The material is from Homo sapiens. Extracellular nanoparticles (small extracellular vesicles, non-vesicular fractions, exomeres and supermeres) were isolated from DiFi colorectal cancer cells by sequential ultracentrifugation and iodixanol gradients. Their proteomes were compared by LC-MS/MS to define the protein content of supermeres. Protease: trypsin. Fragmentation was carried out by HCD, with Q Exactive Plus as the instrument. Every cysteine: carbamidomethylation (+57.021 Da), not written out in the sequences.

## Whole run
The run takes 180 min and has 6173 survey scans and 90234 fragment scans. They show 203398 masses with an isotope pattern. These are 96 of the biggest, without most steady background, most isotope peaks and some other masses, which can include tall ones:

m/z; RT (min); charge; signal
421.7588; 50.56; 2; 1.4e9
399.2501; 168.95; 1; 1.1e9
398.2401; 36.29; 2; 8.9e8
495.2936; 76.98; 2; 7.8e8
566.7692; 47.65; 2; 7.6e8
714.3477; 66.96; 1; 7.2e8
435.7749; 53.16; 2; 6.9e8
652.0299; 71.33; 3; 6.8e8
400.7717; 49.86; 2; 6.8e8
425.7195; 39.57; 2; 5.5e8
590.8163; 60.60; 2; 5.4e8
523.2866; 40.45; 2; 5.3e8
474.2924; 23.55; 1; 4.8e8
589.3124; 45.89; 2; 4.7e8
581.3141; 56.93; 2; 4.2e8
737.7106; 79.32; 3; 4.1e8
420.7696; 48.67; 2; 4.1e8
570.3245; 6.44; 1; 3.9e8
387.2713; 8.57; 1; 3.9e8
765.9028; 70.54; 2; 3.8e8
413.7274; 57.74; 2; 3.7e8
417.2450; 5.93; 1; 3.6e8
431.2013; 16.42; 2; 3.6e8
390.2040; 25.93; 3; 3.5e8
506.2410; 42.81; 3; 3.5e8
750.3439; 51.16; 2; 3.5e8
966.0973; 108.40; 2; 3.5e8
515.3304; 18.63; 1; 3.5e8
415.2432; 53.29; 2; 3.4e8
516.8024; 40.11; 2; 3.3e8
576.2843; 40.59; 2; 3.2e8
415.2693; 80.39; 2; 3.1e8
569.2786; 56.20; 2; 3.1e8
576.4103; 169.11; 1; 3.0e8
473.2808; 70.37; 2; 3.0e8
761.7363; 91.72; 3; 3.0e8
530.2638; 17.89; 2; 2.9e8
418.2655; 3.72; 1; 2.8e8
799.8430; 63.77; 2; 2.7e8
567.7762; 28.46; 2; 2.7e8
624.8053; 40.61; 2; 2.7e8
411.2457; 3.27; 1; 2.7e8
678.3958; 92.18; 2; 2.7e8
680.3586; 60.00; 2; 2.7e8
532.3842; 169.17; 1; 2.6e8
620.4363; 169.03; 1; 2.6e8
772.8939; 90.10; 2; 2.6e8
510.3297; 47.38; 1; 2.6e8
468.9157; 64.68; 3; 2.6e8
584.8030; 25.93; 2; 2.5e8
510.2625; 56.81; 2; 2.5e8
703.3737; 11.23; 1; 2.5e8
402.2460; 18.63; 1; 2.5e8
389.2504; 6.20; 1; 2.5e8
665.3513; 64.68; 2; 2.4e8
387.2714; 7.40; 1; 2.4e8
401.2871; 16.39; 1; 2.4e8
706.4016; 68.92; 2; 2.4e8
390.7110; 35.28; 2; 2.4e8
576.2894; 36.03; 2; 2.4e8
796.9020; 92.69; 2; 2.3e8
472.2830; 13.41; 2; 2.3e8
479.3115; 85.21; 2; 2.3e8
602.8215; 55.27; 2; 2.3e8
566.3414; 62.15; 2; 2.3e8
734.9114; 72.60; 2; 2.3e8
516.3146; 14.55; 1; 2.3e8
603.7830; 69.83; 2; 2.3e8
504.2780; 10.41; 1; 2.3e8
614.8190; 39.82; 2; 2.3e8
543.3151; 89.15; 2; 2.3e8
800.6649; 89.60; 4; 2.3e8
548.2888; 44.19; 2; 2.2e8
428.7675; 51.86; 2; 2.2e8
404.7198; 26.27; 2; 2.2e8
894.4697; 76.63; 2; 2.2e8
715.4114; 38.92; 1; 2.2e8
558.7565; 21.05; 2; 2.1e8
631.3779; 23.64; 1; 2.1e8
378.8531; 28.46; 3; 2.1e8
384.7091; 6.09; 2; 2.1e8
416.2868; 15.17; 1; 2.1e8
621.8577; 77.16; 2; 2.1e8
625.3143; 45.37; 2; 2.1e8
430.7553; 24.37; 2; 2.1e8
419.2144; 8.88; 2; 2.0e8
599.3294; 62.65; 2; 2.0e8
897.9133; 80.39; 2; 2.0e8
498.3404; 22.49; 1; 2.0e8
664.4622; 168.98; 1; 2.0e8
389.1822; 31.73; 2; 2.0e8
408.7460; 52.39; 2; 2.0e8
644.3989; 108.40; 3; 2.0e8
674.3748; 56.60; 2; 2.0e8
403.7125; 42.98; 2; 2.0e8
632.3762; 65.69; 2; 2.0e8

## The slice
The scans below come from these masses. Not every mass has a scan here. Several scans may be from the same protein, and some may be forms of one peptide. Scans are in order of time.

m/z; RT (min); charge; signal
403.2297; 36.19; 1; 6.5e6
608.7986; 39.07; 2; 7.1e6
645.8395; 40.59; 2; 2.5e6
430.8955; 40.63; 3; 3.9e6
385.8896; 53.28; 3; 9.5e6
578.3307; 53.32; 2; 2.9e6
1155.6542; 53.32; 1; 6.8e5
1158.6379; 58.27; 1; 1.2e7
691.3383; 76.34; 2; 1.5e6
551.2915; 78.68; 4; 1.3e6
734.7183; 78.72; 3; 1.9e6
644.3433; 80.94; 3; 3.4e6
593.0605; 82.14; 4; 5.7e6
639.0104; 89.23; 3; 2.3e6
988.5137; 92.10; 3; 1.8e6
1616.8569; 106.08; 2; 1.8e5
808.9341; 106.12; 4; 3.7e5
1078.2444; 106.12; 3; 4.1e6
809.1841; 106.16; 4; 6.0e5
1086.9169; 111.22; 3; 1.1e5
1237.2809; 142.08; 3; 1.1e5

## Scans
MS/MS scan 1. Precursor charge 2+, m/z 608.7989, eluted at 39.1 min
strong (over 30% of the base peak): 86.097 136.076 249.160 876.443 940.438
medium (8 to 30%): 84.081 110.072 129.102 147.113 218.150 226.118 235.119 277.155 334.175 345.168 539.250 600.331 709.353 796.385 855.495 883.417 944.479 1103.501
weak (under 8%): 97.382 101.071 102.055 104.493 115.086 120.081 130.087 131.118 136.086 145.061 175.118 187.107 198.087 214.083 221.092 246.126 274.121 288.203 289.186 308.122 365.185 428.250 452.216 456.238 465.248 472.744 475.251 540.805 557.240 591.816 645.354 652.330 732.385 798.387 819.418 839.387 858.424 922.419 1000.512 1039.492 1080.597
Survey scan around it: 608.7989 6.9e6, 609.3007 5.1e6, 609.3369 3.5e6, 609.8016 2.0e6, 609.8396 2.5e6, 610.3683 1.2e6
Annotated peaks:
147.113 y1 +K
218.150 y2 +A
365.185 y3 +M[+15.9949]
452.216 y4 +S
539.250 y5 +S
652.330 y6 +I
709.353 y7 +G
796.385 y8 +S
883.417 y9 +S
940.438 y10 +G
1103.501 y11 +Y
277.155 b2 +LY
334.175 b3 +G
129.102 y1-18
130.087 y1-17
475.251 y5-64
645.354 y7-64
732.385 y8-64
819.418 y9-64
876.443 y10-64
922.419 y10-18
249.160 a2
145.061 int GS
221.092 int YG
308.122 int YGS
84.081 immonium K-17
86.097 immonium L/I
136.076 immonium Y
Candidate: LYGSSGISSM[+15.9949]AK
Conf.: very high
Other contenders: -

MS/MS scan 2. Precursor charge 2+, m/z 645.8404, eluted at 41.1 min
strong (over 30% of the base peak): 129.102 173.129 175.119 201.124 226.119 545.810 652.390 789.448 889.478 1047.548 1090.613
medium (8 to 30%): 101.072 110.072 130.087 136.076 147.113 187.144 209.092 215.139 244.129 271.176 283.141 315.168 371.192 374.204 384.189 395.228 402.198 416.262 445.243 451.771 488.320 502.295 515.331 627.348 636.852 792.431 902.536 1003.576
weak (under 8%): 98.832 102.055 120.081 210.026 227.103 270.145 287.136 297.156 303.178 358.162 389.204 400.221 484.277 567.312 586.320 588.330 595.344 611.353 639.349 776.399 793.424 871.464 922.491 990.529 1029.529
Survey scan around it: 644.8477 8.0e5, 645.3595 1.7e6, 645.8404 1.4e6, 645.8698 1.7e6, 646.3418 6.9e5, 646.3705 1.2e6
Annotated peaks:
147.113 y1 +K
567.312 y5
792.431 y7 +PQ
889.478 y8 +P
445.243 y8^2
990.529 y9 +T
1047.548 y10 +G
588.330 y11^2 +K
244.129 b2 +DK
402.198 b4 +GT
129.102 y1-18
130.087 y1-17
871.464 y8-18
1029.529 y10-18
226.119 b2-18
227.103 b2-17
283.141 b3-18
384.189 b4-18
374.204 a4
101.072 immonium Q
120.081 immonium F
Candidate: DKGTPPQFSSVK
Conf.: very high
Other contenders: -

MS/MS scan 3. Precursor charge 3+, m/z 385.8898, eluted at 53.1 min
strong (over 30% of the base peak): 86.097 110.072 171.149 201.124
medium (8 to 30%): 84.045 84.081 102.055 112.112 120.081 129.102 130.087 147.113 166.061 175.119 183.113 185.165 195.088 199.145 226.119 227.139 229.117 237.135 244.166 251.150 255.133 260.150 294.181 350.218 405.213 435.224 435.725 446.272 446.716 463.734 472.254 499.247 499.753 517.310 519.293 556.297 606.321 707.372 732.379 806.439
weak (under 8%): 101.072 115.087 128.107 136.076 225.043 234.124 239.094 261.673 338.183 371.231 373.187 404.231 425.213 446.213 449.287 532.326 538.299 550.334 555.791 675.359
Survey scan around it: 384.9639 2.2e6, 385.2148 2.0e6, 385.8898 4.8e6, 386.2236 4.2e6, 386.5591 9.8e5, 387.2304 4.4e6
Annotated peaks:
147.113 y1 +K
294.181 y2 +F
519.293 y4 +PQ
260.150 y4^2
606.321 y5 +S
707.372 y6 +T
806.439 y7 +V
472.254 y8^2 +H
350.218 b3 +VIH
449.287 b4 +V
550.334 b5 +T
129.102 y1-18
130.087 y1-17
404.231 y3-18
405.213 y3-17
532.326 b5-18
185.165 a2
183.113 int VT-18
201.124 int VT
226.119 int PQ
237.135 int HV
251.150 int IH
338.183 int HVT
373.187 int PQF
84.045 immonium Q-17
84.081 immonium K-17
86.097 immonium L/I
101.072 immonium Q
110.072 immonium H
120.081 immonium F
Candidate: VIHVTSPQFK
Conf.: very high
Other contenders: -
Another precursor seems to contribute: VVEVLAGHGHLYSR/4 at m/z 384.96, with y1 175.119, b2 199.145, y3 425.213, y4 538.299, y5 675.359, y6 732.379

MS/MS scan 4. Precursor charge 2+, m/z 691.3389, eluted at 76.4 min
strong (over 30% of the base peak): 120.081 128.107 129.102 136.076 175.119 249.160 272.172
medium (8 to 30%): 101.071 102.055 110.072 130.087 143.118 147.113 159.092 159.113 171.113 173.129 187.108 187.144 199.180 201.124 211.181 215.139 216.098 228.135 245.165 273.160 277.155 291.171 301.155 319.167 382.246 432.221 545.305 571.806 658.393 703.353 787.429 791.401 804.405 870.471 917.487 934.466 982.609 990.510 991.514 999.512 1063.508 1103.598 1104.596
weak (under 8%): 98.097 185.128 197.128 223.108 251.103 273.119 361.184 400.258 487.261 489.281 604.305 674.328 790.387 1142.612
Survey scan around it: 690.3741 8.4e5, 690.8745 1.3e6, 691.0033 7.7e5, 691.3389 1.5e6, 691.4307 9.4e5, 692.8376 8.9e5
Annotated peaks:
175.119 y1 +R
361.184 y3 +AD
432.221 y4 +A
545.305 y5 +L
273.160 y5^2
658.393 y6 +I
787.429 y7 +E
934.466 y8 +M[+15.9949]
1063.508 y9 +E
319.167 b2 +[+42.0106]-LY
273.119 y2-17
870.471 y8-64
999.512 y9-64
301.155 b2-18
128.107 a1
291.171 a2
102.055 immonium E
136.076 immonium Y
Candidate: [+42.0106]-LYEM[+15.9949]EILAADR
Conf.: moderate
Other contenders: -

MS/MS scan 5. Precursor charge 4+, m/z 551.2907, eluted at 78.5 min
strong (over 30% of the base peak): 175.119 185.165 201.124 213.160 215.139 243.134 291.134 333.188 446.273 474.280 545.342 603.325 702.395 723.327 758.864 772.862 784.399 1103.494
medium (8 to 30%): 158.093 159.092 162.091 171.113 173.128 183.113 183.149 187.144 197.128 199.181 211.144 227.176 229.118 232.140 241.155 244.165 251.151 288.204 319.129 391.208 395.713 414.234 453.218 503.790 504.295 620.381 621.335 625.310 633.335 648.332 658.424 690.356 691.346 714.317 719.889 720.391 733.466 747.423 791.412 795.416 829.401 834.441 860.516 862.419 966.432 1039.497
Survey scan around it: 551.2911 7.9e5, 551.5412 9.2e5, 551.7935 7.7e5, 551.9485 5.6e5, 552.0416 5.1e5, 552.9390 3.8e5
Annotated peaks:
175.119 y1 +R
232.140 y2 +G
333.188 y3 +T
446.273 y4 +L
545.342 y5 +V
658.424 y6 +I
474.280 y14^3
966.432 b8
1103.494 b9 +H
723.327 b13^2
772.862 b14^2 +V
829.401 b15^2 +I
158.093 y1-17
1039.497 b9-64
714.317 b13-18^2
Candidate: DRTDM[+15.9949]FAIHPTSGVIVLTGR
Conf.: very high
Other contenders: -

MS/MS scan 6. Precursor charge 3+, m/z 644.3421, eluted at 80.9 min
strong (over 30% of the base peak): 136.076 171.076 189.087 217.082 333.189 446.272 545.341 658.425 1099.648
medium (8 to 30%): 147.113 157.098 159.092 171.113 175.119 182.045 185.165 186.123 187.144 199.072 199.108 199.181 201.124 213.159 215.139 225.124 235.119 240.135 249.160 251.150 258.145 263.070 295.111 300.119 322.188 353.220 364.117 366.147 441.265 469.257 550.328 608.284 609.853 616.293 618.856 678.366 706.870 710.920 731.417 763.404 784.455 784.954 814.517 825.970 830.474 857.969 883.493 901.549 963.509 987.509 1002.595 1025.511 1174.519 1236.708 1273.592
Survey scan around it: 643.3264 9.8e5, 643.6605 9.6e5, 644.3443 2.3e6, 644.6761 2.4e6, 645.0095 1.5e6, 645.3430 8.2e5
Compared with scan 5, this peptide measures about 271.13 Da lighter. Shared peaks include scan 5's y1, y3, y4, y5 and y6.
Annotated peaks:
175.119 y1 +R
333.189 y3 +TG
446.272 y4 +L
545.341 y5 +V
658.425 y6 +I
814.517 y8 +GV
901.549 y9 +S
1002.595 y10 +T
1099.648 y11 +P
550.328 y11^2
1236.708 y12 +H
618.856 y12^2
710.920 y14^2 +AI
784.455 y15^2 +F
857.969 y16^2 +M[+15.9949]
217.082 b2 +TD
364.117 b3 +M[+15.9949]
1174.519 b11
1273.592 b12 +V
609.853 y12-18^2
825.970 y16-64^2
199.072 b2-18
300.119 b3-64
189.087 a2
157.098 int GV
171.113 int PT-28
185.165 int VI-28
187.144 int LT-28
199.108 int PT
213.159 int VI
215.139 int LT
235.119 int HP
251.150 int IH
263.070 int DM[+15.9949]
295.111 int M[+15.9949]F
322.188 int AIH
366.147 int M[+15.9949]FA
469.257 int FAIH
784.954 y15^2 isotope
Candidate: TDM[+15.9949]FAIHPTSGVIVLTGR
Conf.: very high
Other contenders: -

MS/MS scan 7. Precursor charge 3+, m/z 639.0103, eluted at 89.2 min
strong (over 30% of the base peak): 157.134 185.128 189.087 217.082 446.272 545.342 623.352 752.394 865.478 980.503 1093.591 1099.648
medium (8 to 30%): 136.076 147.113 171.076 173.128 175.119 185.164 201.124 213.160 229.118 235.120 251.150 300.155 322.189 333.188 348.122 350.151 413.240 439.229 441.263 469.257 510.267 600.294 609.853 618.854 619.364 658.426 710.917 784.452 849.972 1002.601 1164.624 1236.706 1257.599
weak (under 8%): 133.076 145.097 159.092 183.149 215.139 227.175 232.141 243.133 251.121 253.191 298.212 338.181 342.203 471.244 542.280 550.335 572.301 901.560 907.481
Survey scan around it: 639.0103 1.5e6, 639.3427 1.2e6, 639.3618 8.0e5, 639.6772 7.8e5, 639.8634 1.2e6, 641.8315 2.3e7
Compared with scan 6, this peptide measures about 16.00 Da lighter. The peaks in common include scan 6's y5, y6, y10, y11, y12, y12^2, y14^2 and y15^2. Moved by the same mass, divided by the ion's charge: that scan's b3 to 348.122, b12 to 1257.599, y16^2 to 849.972.
Annotated peaks:
175.119 y1 +R
232.141 y2 +G
333.188 y3 +T
446.272 y4 +L
545.342 y5 +V
658.426 y6 +I
1002.601 y10
1099.648 y11 +P
1236.706 y12 +H
618.854 y12^2
710.917 y14^2 +AI
784.452 y15^2 +F
849.972 y16^2 +M
907.481 y17^2 +D
217.082 b2 +TD
348.122 b3 +M
1257.599 b12
609.853 y12-18^2
189.087 a2
322.189 int AIH
350.151 int MFA
469.257 int FAIH
Candidate: TDMFAIHPTSGVIVLTGR
Conf.: very high
Other contenders: -
Another precursor seems to contribute: LALDIEIATYR/2 at m/z 639.36, with b2 185.128, b3 298.212, y2 338.181, b4 413.240, y3 439.229, y4 510.267, y5 623.352, y6 752.394, y7 865.478, y8 980.503, y9 1093.591, y10 1164.624

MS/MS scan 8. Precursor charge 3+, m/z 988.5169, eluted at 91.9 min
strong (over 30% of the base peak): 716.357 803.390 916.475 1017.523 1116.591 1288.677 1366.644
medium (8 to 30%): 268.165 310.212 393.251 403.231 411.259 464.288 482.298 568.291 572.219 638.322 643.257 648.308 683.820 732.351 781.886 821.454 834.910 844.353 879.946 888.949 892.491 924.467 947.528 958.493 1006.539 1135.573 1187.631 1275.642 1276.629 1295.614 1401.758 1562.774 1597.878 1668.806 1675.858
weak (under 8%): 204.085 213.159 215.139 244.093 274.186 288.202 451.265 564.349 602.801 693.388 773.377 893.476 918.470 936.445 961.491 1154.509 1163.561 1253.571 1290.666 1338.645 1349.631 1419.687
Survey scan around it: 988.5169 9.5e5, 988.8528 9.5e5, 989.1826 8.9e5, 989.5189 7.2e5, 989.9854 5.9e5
Annotated peaks:
403.231 y3 +LDR
716.357 y6 +PSE
803.390 y7 +S
916.475 y8 +L
1017.523 y9 +T
1116.591 y10 +V
1187.631 y11 +A
1288.677 y12 +T
1401.758 y13 +I
1597.878 y15 +PV
215.139 b2 +LT
451.265 b4 +VH
564.349 b5 +I
693.388 b6 +E
821.454 b7 +Q
892.491 b8 +A
1006.539 b9 +N
1135.573 b10 +E
568.291 b10^2
1295.614 b11 +C
648.308 b11^2
1366.644 b12 +A
683.820 b12^2
732.351 b13^2 +P
1562.774 b14 +V
781.886 b14^2
1675.858 b15 +I
888.949 b16^2 +T
924.467 b17^2 +A
1349.631 b12-17
773.377 b14-17^2
879.946 b16-18^2
1338.645 a12
213.159 int VI
244.093 int NE
268.165 int APV
310.212 int PVI
411.259 int PVIT
482.298 int PVITA
Candidate: LTVHIEQANECAPVITAVTLSPSELDR
Conf.: very high
Other contenders: -

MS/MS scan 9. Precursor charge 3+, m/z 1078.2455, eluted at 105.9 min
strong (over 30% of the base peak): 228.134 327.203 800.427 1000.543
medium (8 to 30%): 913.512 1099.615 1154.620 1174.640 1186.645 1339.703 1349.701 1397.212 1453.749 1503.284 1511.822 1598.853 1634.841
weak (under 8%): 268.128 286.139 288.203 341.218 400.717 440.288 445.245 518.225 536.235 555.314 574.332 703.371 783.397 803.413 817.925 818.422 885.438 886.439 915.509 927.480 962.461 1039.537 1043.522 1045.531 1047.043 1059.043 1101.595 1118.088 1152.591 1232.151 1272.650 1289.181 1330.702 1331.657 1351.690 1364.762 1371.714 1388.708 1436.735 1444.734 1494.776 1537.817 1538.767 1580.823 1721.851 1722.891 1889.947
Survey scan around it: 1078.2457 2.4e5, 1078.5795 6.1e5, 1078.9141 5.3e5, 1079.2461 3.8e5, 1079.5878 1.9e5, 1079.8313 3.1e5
Annotated peaks:
288.203 y2 +IR
574.332 y5 +NTA
703.371 y6 +E
800.427 y7 +P
400.717 y7^2
913.512 y8 +L
1000.543 y9 +S
1099.615 y10 +V
1186.645 y11 +S
1349.701 y12 +Y
1436.735 y13 +S
1634.841 y15 +PT
817.925 y15^2
1118.088 y20^2
1174.640 y21^2 +L
1232.151 y22^2 +D
1289.181 y23^2 +N
1339.703 y24^2 +T
1397.212 y25^2 +D
1453.749 y26^2 +L
1503.284 y27^2 +V
228.134 b2 +VQ
327.203 b3 +V
440.288 b4 +L
555.314 b5 +D
885.438 b8 +TND
1154.620 b10 +LR
1364.762 b12 +PL
1511.822 b13 +F
1598.853 b14 +S
783.397 y7-17
1330.702 y24-18^2
1388.708 y25-17^2
1444.734 y26-18^2
1059.043 b19-17^2
268.128 int SPT-18
286.139 int SPT
341.218 int QVL
445.245 int PLFS
536.235 int PTSYS
818.422 y15^2 isotope
Candidate: VQVLDTNDLRPLFSPTSYSVSLPENTAIR
Conf.: high
Other contenders: -

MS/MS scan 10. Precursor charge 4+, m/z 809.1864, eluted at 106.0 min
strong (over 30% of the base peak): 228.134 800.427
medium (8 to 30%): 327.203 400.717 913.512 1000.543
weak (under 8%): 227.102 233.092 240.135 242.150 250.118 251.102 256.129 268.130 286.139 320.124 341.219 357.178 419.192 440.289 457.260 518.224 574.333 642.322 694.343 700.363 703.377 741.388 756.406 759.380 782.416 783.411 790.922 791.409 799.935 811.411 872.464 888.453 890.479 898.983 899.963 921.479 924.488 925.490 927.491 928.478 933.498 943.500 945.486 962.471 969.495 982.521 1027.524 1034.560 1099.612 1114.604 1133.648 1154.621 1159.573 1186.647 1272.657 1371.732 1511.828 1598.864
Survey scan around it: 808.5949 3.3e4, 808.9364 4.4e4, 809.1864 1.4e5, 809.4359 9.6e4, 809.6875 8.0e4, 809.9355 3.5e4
Annotated peaks:
574.333 y5
703.377 y6 +E
800.427 y7 +P
400.717 y7^2
913.512 y8 +L
457.260 y8^2
1000.543 y9 +S
1099.612 y10 +V
1186.647 y11 +S
969.495 y26^3
228.134 b2 +VQ
327.203 b3 +V
440.289 b4 +L
1154.621 b10
1511.828 b13 +PLF
1598.864 b14 +S
799.935 b14^2
898.983 b16^2 +PT
782.416 y7-18
790.922 b14-18^2
933.498 b17-18^2
227.102 int PE
233.092 int SY-18
251.102 int SY
268.130 int SPT-18
286.139 int SPT
341.219 int QVL
Candidate: VQVLDTNDLRPLFSPTSYSVSLPENTAIR with an M+1 precursor
Conf.: very high
Other contenders: -

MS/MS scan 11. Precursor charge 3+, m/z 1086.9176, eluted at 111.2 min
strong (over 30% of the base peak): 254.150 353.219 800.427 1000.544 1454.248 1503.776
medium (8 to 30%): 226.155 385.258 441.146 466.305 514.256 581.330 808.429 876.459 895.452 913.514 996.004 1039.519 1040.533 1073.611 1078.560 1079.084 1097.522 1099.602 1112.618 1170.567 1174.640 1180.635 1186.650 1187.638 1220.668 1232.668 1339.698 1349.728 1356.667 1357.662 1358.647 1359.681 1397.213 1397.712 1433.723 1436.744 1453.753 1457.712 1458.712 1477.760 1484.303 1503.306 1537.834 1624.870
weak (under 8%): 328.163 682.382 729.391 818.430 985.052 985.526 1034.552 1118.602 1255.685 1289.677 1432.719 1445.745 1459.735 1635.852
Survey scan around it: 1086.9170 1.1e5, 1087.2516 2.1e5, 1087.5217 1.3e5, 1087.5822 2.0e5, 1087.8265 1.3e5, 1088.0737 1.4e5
Compared with scan 9, this peptide measures about 26.02 Da heavier. Shared peaks include that scan's y9, y10, y11, y13, y21^2, y24^2, y25^2 and y26^2. Moved by the same mass: that scan's b2 to 254.150, b3 to 353.219, b4 to 466.305, b5 to 581.330, b10 to 1180.635.
Annotated peaks:
800.427 y7
913.514 y8 +L
1000.544 y9 +S
1099.602 y10 +V
1186.650 y11 +S
1436.744 y13 +SY
1174.640 y21^2
1339.698 y24^2 +TND
1397.213 y25^2 +D
1453.753 y26^2 +L
254.150 b2 +[+26.0157]-VQ
353.219 b3 +V
466.305 b4 +L
581.330 b5 +D
682.382 b6 +T
1180.635 b10
1537.834 b13 +PLF
1624.870 b14 +S
1477.760 b27-17^2
226.155 a2
1397.712 y25^2 isotope
1454.248 y26^2 isotope
Candidate: [+26.0157]-VQVLDTNDLRPLFSPTSYSVSLPENTAIR
Conf.: moderate
Other contenders: -

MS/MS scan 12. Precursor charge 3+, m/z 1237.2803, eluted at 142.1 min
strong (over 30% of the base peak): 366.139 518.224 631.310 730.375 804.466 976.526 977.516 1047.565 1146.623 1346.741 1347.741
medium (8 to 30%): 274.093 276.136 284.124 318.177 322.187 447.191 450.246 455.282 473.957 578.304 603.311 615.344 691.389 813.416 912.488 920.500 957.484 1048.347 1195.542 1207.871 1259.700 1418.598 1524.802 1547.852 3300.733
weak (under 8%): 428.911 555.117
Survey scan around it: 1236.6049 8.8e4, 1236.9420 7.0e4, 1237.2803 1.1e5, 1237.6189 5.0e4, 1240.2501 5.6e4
Annotated peaks:
322.187 y2 +FR
450.246 y3 +Q
578.304 y4 +Q
691.389 y5 +L
804.466 y6 +L
976.526 y8 +GD
1047.565 y9 +A
1146.623 y10 +V
1259.700 y11 +I
1346.741 y12 +S
284.124 b3 +DPA
447.191 b4 +Y
518.224 b5 +A
631.310 b6 +I
730.375 b7 +V
813.416 b8-18
912.488 b9-18
603.311 a6
276.136 int QF
1347.741 y12 isotope
Candidate: DPAYAIVTVDDCDQGANGDIASLSIVAGDLLQQFR with an M+2 precursor
Conf.: low
Other contenders: DPAYAIVTVDDCDQGAN[+0.9840]GDIASLSIVAGDLLQQFR with an M+1 precursor (very low)

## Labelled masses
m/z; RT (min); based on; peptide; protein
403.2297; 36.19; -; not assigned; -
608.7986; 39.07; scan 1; LYGSSGISSM[+15.9949]AK; FAT1
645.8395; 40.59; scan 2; DKGTPPQFSSVK; FAT1
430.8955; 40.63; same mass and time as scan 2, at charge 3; DKGTPPQFSSVK; FAT1
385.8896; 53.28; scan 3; VIHVTSPQFK; FAT1
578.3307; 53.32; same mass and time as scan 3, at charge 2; VIHVTSPQFK; FAT1
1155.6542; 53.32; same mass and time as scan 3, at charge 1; VIHVTSPQFK; FAT1
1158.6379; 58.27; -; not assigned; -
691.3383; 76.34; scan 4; [+42.0106]-LYEM[+15.9949]EILAADR (uncertain); FAT1, if the peptide is right
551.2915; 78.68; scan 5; DRTDM[+15.9949]FAIHPTSGVIVLTGR; FAT1
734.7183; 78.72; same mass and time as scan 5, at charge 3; DRTDM[+15.9949]FAIHPTSGVIVLTGR; FAT1
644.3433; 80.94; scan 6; TDM[+15.9949]FAIHPTSGVIVLTGR; FAT1
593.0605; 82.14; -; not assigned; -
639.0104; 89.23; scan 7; TDMFAIHPTSGVIVLTGR; FAT1
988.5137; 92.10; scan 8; LTVHIEQANECAPVITAVTLSPSELDR; FAT1
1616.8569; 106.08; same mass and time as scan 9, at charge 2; VQVLDTNDLRPLFSPTSYSVSLPENTAIR; FAT1
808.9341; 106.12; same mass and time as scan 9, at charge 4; VQVLDTNDLRPLFSPTSYSVSLPENTAIR; FAT1
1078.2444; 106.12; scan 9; VQVLDTNDLRPLFSPTSYSVSLPENTAIR; FAT1
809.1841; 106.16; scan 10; VQVLDTNDLRPLFSPTSYSVSLPENTAIR with an M+1 precursor; FAT1
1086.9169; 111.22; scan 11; [+26.0157]-VQVLDTNDLRPLFSPTSYSVSLPENTAIR (uncertain); FAT1, if the peptide is right
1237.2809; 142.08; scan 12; DPAYAIVTVDDCDQGANGDIASLSIVAGDLLQQFR with an M+2 precursor (uncertain); FAT1

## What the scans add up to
- Scans 1, 2, 3, 5, 6, 7, 8, 9, 10 and 12: 8 peptides of Protocadherin Fat 1 (FAT1, Q14517). These scans cover residues 137-165, 190-209, 231-304 and 340-361 of its 4588 residues. Scans 4 and 11 may belong here too.